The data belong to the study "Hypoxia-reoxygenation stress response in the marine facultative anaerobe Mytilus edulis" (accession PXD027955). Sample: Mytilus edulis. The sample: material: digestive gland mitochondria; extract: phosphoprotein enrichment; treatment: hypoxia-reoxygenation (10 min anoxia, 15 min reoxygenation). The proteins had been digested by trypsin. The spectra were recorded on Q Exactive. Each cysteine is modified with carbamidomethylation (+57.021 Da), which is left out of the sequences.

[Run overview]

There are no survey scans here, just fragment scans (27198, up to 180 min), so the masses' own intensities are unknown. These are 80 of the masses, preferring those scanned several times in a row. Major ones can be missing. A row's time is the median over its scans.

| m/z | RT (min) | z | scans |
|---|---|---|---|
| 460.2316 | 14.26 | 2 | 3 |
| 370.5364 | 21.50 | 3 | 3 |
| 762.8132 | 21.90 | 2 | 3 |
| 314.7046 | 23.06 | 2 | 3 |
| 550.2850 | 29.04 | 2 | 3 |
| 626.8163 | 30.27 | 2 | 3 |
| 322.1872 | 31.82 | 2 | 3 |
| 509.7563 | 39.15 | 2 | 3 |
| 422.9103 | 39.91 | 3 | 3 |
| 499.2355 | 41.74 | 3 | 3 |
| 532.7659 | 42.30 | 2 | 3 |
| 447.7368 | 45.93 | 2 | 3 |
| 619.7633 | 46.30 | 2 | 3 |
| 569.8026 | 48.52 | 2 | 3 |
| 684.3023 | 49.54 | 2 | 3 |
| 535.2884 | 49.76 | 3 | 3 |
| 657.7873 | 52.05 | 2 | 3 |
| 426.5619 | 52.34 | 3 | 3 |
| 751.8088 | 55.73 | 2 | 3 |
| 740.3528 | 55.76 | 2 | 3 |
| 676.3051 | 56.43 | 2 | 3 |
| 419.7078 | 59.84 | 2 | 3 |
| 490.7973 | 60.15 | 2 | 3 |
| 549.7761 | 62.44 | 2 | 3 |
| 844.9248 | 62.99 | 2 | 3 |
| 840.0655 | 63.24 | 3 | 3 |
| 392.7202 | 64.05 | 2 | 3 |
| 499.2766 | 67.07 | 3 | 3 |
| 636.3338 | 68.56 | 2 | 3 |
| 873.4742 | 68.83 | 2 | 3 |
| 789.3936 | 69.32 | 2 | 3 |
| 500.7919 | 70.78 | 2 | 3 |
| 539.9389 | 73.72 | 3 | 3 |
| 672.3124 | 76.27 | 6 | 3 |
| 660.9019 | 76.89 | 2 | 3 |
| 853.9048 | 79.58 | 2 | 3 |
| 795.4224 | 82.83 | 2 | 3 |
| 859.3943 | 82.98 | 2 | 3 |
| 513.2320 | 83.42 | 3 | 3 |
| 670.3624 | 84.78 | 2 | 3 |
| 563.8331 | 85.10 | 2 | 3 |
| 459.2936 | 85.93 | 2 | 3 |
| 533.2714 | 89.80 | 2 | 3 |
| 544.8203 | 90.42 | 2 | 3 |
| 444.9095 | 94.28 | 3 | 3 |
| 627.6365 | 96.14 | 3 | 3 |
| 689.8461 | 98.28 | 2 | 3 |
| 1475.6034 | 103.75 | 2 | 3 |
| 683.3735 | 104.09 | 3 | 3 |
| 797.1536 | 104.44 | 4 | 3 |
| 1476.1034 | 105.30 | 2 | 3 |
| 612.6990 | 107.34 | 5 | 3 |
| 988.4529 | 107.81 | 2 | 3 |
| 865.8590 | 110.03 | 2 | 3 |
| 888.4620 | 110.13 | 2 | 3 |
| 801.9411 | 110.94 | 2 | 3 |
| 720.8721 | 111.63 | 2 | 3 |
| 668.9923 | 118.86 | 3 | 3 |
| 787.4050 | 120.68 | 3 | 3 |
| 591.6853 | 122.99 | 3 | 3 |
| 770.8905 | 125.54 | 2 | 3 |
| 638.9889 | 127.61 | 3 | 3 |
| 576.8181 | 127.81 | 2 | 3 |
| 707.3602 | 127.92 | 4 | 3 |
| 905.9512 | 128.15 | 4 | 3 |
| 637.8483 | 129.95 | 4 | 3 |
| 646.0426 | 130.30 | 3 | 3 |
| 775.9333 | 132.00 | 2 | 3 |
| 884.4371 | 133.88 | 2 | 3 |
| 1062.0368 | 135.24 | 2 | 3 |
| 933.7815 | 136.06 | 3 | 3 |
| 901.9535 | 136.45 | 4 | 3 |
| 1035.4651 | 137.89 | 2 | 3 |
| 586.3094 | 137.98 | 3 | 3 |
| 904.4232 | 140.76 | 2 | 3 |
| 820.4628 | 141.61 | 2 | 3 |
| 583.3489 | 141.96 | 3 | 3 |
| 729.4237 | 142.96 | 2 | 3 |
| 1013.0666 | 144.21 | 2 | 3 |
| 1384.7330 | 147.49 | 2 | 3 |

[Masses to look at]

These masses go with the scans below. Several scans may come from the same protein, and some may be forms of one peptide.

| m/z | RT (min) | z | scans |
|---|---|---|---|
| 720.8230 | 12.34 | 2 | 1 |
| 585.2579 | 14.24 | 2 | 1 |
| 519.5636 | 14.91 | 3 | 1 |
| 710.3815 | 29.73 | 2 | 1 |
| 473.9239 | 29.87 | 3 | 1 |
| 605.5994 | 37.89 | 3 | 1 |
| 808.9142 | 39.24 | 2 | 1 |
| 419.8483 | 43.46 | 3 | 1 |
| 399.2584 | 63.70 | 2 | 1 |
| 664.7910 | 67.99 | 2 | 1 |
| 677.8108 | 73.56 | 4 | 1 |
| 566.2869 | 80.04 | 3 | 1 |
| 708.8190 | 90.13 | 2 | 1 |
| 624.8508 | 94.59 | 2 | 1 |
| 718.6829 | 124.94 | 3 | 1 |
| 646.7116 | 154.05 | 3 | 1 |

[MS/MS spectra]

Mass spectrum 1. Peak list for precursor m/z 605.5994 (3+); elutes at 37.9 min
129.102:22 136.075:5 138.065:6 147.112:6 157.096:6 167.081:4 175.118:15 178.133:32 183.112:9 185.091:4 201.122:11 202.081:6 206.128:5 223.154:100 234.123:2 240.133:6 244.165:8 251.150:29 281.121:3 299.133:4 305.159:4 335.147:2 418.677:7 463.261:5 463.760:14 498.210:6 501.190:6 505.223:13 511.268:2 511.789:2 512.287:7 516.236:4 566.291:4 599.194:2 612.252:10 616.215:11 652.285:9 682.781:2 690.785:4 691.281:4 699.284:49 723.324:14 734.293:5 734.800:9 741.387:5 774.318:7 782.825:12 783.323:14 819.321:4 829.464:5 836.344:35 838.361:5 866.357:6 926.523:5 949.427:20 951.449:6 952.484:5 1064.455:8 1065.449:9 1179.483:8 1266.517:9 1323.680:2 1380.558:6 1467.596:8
Peptide matches:
#1 HIPSNSDDLHSNYCR | confident, 99%
Protein: HGF (MEDL_67348, A0A8S3VGQ0)
Fragment assignments: 223.15: a2; 699.28: y5; 836.34: y6; 251.15: b2; 949.43: y7; 175.12: y1; 783.32: y13^2+ iso1; 782.83: y13^2+; 616.22: internal PSNSDD; 612.25: y4; 1266.52: y10; 1179.48: y9; 1467.60: y12; 1064.46: y8; 418.68: y6^2+; 774.32: y13-NH3^2+; 1380.56: y11; 202.08: internal SN; 866.36: b8; 498.21: y3; 501.19: internal PSNSD; 157.10: internal PS-CO; 838.36: a8; 734.29: y12^2+; 136.08: immonium Y; 691.28: y11^2+ iso1; 185.09: internal PS; 819.32: y6-NH3; 299.13: internal PSN; 167.08: internal PS-H2O; 690.79: y11^2+; 281.12: internal PSN-H2O; 335.15: y2

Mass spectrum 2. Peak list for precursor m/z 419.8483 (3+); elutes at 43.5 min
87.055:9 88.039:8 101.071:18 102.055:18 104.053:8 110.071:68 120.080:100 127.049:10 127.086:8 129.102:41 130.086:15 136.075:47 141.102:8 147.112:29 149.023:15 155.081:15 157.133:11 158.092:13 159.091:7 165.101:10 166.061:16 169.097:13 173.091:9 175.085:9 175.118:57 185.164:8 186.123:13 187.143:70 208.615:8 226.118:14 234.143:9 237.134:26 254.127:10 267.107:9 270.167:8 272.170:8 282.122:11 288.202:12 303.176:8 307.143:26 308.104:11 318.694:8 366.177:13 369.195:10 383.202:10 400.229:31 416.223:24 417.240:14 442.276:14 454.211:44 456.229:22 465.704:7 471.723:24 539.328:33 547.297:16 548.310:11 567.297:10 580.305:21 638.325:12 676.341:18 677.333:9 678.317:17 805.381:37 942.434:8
Peptide matches: unidentified

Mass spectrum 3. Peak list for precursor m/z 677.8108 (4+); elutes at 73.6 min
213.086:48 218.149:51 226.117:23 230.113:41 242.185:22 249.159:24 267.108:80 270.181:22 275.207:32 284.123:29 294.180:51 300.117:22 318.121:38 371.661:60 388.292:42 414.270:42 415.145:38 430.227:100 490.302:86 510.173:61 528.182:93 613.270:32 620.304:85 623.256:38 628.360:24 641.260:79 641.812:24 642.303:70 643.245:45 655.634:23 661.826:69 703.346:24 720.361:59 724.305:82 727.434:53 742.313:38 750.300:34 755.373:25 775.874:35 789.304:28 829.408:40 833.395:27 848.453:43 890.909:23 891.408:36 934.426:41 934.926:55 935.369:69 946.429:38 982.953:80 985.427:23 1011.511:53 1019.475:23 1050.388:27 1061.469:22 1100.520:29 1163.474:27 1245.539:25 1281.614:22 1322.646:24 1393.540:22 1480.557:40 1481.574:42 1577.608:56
Peptide matches:
#1 HECTLTPSDDLDFRPSDCGDLKK selected as M+2 | confident, 99%
Protein: Fibrinogen C-terminal domain-containing protein (MEDL_59367, A0A8S3UTU1)
Fragment assignments: 528.18: b4; 724.31: b6-H2O; 267.11: b2; 982.95: y17^2+; 641.26: b5; 661.83: y11^2+; 510.17: b4-H2O; 371.66: b6^2+; 720.36: y6; 934.93: y16^2+ iso1; 388.29: y3; 934.43: y16^2+; 415.15: internal PSDD; 742.31: b6; 623.26: b5-H2O; 891.41: y15^2+ iso1; 775.87: y13^2+; 275.21: y2; 613.27: a5; 833.40: y14^2+; 703.35: y6-NH3; 1322.65: y11; 1019.48: y9; 890.91: y15^2+; 655.63: y17^3+; 300.12: internal PSD

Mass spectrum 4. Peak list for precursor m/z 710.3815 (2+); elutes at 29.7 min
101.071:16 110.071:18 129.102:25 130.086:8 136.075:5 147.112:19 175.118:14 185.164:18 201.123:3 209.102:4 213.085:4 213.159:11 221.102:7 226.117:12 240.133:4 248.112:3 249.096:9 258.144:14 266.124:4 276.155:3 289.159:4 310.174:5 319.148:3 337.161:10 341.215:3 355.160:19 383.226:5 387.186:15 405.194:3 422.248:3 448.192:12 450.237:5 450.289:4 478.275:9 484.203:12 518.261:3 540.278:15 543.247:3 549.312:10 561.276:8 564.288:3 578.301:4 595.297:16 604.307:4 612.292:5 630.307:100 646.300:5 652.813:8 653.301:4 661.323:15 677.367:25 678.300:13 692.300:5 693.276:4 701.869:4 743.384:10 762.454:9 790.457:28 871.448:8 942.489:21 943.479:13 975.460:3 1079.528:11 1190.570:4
Peptide matches:
#1 LVQHAQIPQEEK | confident, 99%
Protein: STXBP1 (MEDL_53419, A0A8S3UIT7)
Fragment assignments: 630.31: y5; 790.46: b7; 677.37: b6; 129.10: y1-H2O; 942.49: y8; 355.16: internal PQE; 147.11: y1; 110.07: immonium H; 185.16: a2; 101.07: immonium Q; 595.30: y10-H2O^2+; 540.28: y9^2+; 387.19: y3-H2O; 258.14: y2-H2O; 484.20: internal PQEE; 226.12: internal PQ; 1079.53: y9; 213.16: b2; 549.31: b5; 337.16: internal QHA; 743.38: y6; 478.28: b4; 762.45: a7; 130.09: y1-NH3; 871.45: y7; 612.29: y5-H2O; 266.12: internal QH; 1190.57: y10-NH3; 604.31: y10^2+; 701.87: precursor-NH3^2+; 209.10: internal HA; 405.19: y3; 341.22: b3; 276.16: y2; 564.29: b10-NH3^2+

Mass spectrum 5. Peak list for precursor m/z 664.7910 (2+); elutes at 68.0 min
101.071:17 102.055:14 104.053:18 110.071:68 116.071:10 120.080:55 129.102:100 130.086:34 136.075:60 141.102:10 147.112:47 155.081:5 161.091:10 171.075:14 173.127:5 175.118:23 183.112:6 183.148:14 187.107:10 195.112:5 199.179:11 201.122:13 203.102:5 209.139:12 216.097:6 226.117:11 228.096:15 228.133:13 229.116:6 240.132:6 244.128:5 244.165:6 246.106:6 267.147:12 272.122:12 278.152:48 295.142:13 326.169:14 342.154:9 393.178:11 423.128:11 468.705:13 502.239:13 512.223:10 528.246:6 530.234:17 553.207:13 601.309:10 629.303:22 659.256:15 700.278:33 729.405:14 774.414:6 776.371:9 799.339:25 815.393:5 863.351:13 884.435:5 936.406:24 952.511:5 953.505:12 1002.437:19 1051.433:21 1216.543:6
Peptide matches:
#1 TSGFHVFCDMK | confident, 99%
Protein: Fibrinogen C-terminal domain-containing protein (MEDL_59367, A0A8S3UTU1)
Fragment assignments: 129.10: y1-H2O; 110.07: immonium H; 120.08: immonium F; 278.15: y2; 147.11: y1; 130.09: y1-NH3; 700.28: y5; 799.34: y6; 936.41: b8; 629.30: b6; 1051.43: b9; 104.05: immonium M; 530.23: b5; 228.10: b3-H2O; 171.08: b2-H2O; 553.21: y4; 502.24: a5; 468.71: b8^2+; 393.18: b4; 601.31: a6; 161.09: a2; 512.22: b5-H2O; 776.37: b7; 342.15: internal GFH; 246.11: b3

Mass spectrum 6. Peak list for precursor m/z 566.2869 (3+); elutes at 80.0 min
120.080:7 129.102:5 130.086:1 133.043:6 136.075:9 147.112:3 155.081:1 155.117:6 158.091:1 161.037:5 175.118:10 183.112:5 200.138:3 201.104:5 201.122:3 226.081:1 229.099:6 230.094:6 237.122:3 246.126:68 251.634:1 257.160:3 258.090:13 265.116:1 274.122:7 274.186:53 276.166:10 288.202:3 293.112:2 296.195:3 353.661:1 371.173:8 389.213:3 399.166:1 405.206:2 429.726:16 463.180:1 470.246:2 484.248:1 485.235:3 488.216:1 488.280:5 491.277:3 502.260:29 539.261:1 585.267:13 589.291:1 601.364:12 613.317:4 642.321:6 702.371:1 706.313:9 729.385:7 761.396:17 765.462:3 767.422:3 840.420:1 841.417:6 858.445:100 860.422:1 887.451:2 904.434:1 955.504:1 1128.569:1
Peptide matches:
#1 AATYESTIENLPETR selected as M+2 | fairly confident, 85%
Protein: PMPCB (MEDL_35824, A0A8S3SL70)
Fragment assignments: 502.26: y4; 175.12: y1; 276.17: y2; 136.08: immonium Y; 729.39: y6; 841.42: y7-H2O iso1; 485.24: y4-NH3; 405.21: y3; 251.63: y4^2+; 484.25: y4-H2O; 840.42: y7-H2O; 158.09: y1-NH3

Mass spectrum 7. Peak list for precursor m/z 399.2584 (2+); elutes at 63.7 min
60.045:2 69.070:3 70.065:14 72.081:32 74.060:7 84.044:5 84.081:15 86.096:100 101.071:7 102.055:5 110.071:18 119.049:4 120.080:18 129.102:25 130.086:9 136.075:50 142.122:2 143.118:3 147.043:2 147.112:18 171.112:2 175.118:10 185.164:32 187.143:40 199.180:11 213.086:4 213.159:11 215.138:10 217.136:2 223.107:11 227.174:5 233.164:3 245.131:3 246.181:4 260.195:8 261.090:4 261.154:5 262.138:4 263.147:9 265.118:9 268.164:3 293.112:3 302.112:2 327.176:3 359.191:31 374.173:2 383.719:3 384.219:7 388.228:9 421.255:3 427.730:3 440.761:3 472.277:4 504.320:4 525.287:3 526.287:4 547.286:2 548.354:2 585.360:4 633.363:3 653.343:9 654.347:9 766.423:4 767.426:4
Peptide matches:
#1 VILLPDK | leaning, 80%
Protein: Dolichol-phosphate mannosyltransferase subunit 1 (MEDL_40196, A0A8S3T029), if the peptide is right
Fragment assignments: 86.10: immonium L/I; 72.08: immonium V; 185.16: a2; 359.19: y3; 129.10: y1-H2O; 147.11: y1; 84.08: immonium K-NH3; 70.07: immonium P; 213.16: b2; 130.09: y1-NH3; 262.14: y2; 472.28: y4; 585.36: y5

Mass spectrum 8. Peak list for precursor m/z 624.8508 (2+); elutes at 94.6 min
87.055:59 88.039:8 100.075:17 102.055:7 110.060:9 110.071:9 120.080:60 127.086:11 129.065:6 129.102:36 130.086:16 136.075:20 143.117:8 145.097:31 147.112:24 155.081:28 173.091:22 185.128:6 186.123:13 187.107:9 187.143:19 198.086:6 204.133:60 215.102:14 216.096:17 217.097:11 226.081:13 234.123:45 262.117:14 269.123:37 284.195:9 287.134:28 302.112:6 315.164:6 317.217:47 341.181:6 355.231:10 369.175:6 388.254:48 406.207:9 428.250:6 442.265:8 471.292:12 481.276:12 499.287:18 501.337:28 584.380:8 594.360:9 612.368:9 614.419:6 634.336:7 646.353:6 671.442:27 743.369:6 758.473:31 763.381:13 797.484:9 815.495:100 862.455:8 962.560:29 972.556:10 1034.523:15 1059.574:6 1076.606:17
Peptide matches:
#1 ATNFGSGLLALGK | confident, 99%
Protein: long-chain-fatty-acid--CoA ligase (MEDL_7214, A0A8S3Q9C2)
Fragment assignments: 815.50: y9; 120.08: immonium F; 204.13: y2; 87.06: immonium N; 388.25: y4; 317.22: y3; 234.12: internal NF-CO; 269.12: b3-H2O; 129.10: y1-H2O; 758.47: y8; 145.10: a2; 962.56: y10; 501.34: y5; 155.08: b2-H2O; 287.13: b3; 671.44: y7; 147.11: y1; 173.09: b2; 1076.61: y11; 216.10: internal TN; 130.09: y1-NH3; 262.12: internal NF; 186.12: y2-H2O; 355.23: internal GLLA; 187.11: y2-NH3; 797.48: y9-H2O; 284.20: internal GLL; 1059.57: y11-NH3; 315.16: internal GSGL; 185.13: internal LA; 198.09: internal TN-H2O; 614.42: y6

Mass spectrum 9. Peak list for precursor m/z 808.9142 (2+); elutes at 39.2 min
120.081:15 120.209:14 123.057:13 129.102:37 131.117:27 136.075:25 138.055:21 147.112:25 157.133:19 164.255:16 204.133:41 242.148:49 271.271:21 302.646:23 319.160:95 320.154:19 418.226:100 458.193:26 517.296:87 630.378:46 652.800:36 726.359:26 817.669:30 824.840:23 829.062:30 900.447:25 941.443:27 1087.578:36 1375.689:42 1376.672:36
Peptide matches:
#1 LQSNSSQNQIVVDGK | confident, 99%
Protein: Uncharacterized protein (MEDL_67996, A0A8S3VFI5)
Fragment assignments: 418.23: y4; 319.16: y3; 517.30: y5; 242.15: b2; 630.38: y6; 1375.69: y13; 204.13: y2; 129.10: y1-H2O; 1087.58: y10; 147.11: y1

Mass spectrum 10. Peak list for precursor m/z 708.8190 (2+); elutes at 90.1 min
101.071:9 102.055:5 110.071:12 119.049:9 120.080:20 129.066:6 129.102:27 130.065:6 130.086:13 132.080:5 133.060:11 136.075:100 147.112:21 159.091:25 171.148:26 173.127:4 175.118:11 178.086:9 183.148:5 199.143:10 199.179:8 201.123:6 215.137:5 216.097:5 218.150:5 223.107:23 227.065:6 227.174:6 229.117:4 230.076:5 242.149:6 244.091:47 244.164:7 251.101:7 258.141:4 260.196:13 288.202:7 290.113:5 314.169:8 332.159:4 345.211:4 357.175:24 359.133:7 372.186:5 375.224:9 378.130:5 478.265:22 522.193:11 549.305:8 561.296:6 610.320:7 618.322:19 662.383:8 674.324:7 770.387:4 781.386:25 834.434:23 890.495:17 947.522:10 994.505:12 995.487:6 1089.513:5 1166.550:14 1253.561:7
Peptide matches:
#1 YSGDGGVYGWDIK | fairly confident, 90%
Protein: Dolichol-phosphate mannosyltransferase subunit 1 (MEDL_40196, A0A8S3T029)
Fragment assignments: 136.08: immonium Y; 129.10: y1-H2O; 781.39: y6; 159.09: immonium W; 223.11: a2; 147.11: y1; 618.32: y5; 1166.55: y11; 130.09: y1-NH3; 260.20: y2; 994.51: y9; 522.19: internal YGWD; 375.22: y3; 1253.56: y12; 251.10: b2; 359.13: internal GWD; 561.30: y4; 290.11: b3-H2O; 230.08: internal GDG
Probable co-eluting peptide: DQLLLGPTYATPK, 2+, precursor 708.89. Ions: 244.09: b2; 244.16: y2; 345.21: y3; 357.18: b3; 834.43: y8; 947.52: y9

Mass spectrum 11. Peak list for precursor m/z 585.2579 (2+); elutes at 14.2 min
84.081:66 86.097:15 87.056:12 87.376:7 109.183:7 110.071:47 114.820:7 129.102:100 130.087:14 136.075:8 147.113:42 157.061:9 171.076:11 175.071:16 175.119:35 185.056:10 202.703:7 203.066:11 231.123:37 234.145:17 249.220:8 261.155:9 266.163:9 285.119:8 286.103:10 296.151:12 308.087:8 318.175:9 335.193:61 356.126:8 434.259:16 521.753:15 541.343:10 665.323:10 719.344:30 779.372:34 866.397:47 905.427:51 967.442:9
Peptide matches:
#1 DSTSNCAVTSK | confident, 99%
Protein: Fibrinogen C-terminal domain-containing protein (MEDL_59367, A0A8S3UTU1)
Fragment assignments: 129.10: y1-H2O; 84.08: immonium K-NH3; 335.19: y3; 866.40: y8; 147.11: y1; 779.37: y7; 234.15: y2; 434.26: y4; 175.07: a2; 130.09: y1-NH3; 87.06: immonium N; 203.07: b2; 286.10: b3-H2O; 665.32: y6; 185.06: b2-H2O; 967.44: y9

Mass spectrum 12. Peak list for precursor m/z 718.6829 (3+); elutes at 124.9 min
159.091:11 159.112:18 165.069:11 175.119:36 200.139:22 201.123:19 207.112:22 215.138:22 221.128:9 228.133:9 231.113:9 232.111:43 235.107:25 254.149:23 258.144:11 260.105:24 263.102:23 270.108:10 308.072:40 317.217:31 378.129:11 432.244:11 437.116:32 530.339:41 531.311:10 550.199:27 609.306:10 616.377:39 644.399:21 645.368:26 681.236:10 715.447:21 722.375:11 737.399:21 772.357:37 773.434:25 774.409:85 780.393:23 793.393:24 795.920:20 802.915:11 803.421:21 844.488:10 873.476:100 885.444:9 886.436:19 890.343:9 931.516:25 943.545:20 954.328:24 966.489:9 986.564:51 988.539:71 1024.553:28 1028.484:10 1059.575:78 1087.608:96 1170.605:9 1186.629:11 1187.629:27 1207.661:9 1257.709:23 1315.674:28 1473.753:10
Peptide matches:
#1 M[Oxidation]CEIMSEGITLVEDINKR | fairly confident, 90%
Protein: STXBP1 (MEDL_53419, A0A8S3UIT7)
Fragment assignments: 873.48: y7; 1087.61: y9; 774.41: y6; 986.56: y8; 530.34: y4; 308.07: b2; 175.12: y1; 437.12: b3; 550.20: b4; 645.37: y5; 954.33: b8; 1257.71: y11; 737.40: y13^2+; 802.92: y14^2+; 681.24: b5

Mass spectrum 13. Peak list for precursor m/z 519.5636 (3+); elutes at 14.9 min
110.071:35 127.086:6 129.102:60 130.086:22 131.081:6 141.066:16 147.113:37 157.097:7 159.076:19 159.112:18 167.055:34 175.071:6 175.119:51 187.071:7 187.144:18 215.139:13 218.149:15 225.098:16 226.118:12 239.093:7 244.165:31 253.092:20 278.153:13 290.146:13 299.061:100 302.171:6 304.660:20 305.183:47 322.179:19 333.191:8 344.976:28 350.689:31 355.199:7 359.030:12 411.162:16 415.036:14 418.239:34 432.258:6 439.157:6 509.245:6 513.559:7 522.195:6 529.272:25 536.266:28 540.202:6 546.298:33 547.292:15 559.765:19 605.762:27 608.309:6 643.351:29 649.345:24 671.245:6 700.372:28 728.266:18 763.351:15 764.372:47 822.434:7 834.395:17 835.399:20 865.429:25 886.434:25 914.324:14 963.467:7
Peptide matches:
#1 ADDHTMGEGPQKDR | confident, 99%
Protein: STXBP1 (MEDL_53419, A0A8S3UIT7)
Fragment assignments: 175.12: y1; 110.07: immonium H; 418.24: y3; 546.30: y4; 350.69: y6^2+; 643.35: y5; 700.37: y6; 886.43: y8; 529.27: y4-NH3; 322.18: y5^2+; 159.08: a2; 559.77: y10^2+; 728.27: b7; 411.16: a4; 914.32: b9; 290.15: y2; 513.56: precursor-H2O^3+; 187.07: b2; 540.20: b5; 671.25: b6; 509.25: y9^2+; 522.20: b5-H2O; 439.16: b4

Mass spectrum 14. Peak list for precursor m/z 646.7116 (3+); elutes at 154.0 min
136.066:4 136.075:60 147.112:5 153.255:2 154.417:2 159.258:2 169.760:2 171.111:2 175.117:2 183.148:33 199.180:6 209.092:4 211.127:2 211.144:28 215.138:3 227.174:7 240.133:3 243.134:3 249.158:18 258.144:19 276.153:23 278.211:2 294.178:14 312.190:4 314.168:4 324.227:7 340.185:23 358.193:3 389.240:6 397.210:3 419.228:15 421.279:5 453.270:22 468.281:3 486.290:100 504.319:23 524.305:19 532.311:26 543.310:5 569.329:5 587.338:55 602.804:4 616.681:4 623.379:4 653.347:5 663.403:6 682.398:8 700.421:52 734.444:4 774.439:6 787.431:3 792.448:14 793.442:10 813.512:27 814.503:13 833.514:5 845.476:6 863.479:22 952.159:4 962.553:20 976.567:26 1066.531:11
Peptide matches:
#1 EPLPLLEAVYLLTPIEK | confident, 99%
Protein: STXBP1 (MEDL_53419, A0A8S3UIT7)
Fragment assignments: 486.29: y4; 136.08: immonium Y; 587.34: y5; 700.42: y6; 183.15: internal PL-CO; 211.14: internal PL; 813.51: y7; 532.31: b5-H2O; 976.57: y8; 340.19: b3; 276.15: y2; 863.48: b8; 453.27: internal PLLE; 962.55: b9; 524.31: internal PLLEA; 258.14: y2-H2O; 419.23: b4-H2O; 792.45: b7; 324.23: internal LPL; 227.17: internal LL; 774.44: b7-H2O; 199.18: internal LL-CO; 663.40: b6; 389.24: y3; 845.48: b8-H2O; 147.11: y1; 569.33: y5-H2O; 421.28: internal PLPL; 312.19: a3; 314.17: internal LEA; 209.09: b2-H2O; 468.28: y4-H2O; 215.14: internal LT; 243.13: internal LE; 171.11: internal AV

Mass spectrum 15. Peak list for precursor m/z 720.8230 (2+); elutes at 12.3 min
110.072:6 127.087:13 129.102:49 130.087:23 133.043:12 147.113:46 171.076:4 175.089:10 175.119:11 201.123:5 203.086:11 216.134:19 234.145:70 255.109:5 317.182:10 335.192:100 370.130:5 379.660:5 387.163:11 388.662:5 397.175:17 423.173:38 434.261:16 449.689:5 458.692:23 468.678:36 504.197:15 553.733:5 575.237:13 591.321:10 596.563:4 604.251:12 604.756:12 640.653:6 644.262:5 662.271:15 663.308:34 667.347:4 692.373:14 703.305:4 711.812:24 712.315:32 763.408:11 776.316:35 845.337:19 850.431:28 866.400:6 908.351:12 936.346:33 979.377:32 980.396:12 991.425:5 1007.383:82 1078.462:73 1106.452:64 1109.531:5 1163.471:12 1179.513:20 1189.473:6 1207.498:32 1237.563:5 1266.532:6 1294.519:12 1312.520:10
Against scan 11, the neutral mass is about 271.13 Da heavier. The peaks in common include that scan's y1, y2, y3, y4 and y8.
Peptide matches:
#1 DRDSTSNCAVTSK | confident, 99%
Protein: Fibrinogen C-terminal domain-containing protein (MEDL_59367, A0A8S3UTU1)
Fragment assignments: 335.19: y3; 1007.38: b9; 1078.46: a10; 234.15: y2; 1106.45: b10; 129.10: y1-H2O; 147.11: y1; 468.68: b8^2+; 776.32: b7; 663.31: y12^2+; 936.35: b8; 712.32: precursor-NH3^2+; 1207.50: b11; 711.81: precursor-H2O^2+; 130.09: y1-NH3; 216.13: y2-H2O; 434.26: y4; 504.20: b9^2+; 662.27: b6; 575.24: b5; 908.35: a8; 133.04: immonium C(cam); 604.76: b11^2+ iso1; 604.25: b11^2+; 387.16: b3; 317.18: y3-H2O; 866.40: y8; 553.73: b10^2+; 388.66: b7^2+; 201.12: internal VT; 379.66: b7-H2O^2+; 644.26: b6-H2O; 255.11: b2-NH3

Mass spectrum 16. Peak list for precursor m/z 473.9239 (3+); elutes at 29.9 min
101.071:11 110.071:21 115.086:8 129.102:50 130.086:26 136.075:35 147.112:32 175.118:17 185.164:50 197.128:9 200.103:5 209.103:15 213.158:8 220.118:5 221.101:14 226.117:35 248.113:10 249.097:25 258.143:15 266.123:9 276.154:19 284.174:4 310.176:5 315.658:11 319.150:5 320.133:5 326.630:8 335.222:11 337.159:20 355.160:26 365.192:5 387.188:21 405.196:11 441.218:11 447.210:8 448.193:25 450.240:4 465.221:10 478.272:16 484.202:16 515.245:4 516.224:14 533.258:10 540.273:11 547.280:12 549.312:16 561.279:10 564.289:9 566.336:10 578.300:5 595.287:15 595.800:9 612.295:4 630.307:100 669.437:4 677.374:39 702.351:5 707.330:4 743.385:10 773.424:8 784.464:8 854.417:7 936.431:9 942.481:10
Same neutral mass as scan 4, in a different charge state and at about the same time. The peaks in common include scan 4's b6, y1, y2, y3, y5, y6, y8 and y9^2+.
Peptide matches:
#1 LVQHAQIPQEEK | confident, 99%
Protein: STXBP1 (MEDL_53419, A0A8S3UIT7)
Fragment assignments: 630.31: y5; 129.10: y1-H2O; 185.16: a2; 677.37: b6; 226.12: internal PQ; 147.11: y1; 130.09: y1-NH3; 355.16: internal PQE; 110.07: immonium H; 387.19: y3-H2O; 337.16: internal QHA; 276.15: y2; 484.20: internal PQEE; 549.31: b5; 478.27: b4; 258.14: y2-H2O; 209.10: internal HA; 516.22: y4-NH3; 315.66: y5^2+; 101.07: immonium Q; 540.27: y9^2+; 405.20: y3; 465.22: internal QHAQ; 743.39: y6; 533.26: y4; 942.48: y8; 266.12: internal QH; 564.29: b10-NH3^2+; 595.80: y10-NH3^2+; 773.42: b7-NH3; 213.16: b2; 854.42: y7-NH3; 200.10: internal AQ; 365.19: internal VQH; 515.25: y4-H2O; 612.30: y5-H2O

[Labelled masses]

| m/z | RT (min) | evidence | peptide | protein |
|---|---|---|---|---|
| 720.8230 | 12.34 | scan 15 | DRDSTSNCAVTSK | Fibrinogen C-terminal domain-containing protein (A0A8S3UTU1) |
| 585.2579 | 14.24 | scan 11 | DSTSNCAVTSK | Fibrinogen C-terminal domain-containing protein (A0A8S3UTU1) |
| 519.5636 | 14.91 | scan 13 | ADDHTMGEGPQKDR | STXBP1 (A0A8S3UIT7) |
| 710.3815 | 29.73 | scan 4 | LVQHAQIPQEEK | STXBP1 (A0A8S3UIT7) |
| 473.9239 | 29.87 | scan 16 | LVQHAQIPQEEK | STXBP1 (A0A8S3UIT7) |
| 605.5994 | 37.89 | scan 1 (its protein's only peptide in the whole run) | HIPSNSDDLHSNYCR | HGF (A0A8S3VGQ0) (rests on one peptide) |
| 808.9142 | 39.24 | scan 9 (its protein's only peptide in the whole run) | LQSNSSQNQIVVDGK | Uncharacterized protein (A0A8S3VFI5) (rests on one peptide) |
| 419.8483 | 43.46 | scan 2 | unlabelled | - |
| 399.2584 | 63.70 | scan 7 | VILLPDK (uncertain) | Dolichol-phosphate mannosyltransferase subunit 1 (A0A8S3T029), if the peptide is right |
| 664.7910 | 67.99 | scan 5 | TSGFHVFCDMK | Fibrinogen C-terminal domain-containing protein (A0A8S3UTU1) |
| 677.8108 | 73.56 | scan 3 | HECTLTPSDDLDFRPSDCGDLKK selected as M+2 | Fibrinogen C-terminal domain-containing protein (A0A8S3UTU1) |
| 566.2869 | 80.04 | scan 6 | AATYESTIENLPETR selected as M+2 | PMPCB (A0A8S3SL70) |
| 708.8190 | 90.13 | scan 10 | YSGDGGVYGWDIK | Dolichol-phosphate mannosyltransferase subunit 1 (A0A8S3T029) |
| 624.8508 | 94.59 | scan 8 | ATNFGSGLLALGK | long-chain-fatty-acid--CoA ligase (A0A8S3Q9C2) |
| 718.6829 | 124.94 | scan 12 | M[Oxidation]CEIMSEGITLVEDINKR | STXBP1 (A0A8S3UIT7) |
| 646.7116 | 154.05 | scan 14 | EPLPLLEAVYLLTPIEK | STXBP1 (A0A8S3UIT7) |

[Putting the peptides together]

- Scans 3, 5, 11 and 15: 4 peptides of Fibrinogen C-terminal domain-containing protein (MEDL_59367, A0A8S3UTU1). These scans cover residues 24-46, 61-71 and 126-138 of its 189 residues.
- Scans 4, 12, 13, 14 and 16: 4 peptides of STXBP1 (MEDL_53419, A0A8S3UIT7). These scans cover residues 44-61, 63-79, 211-224 and 429-440 of its 596 residues.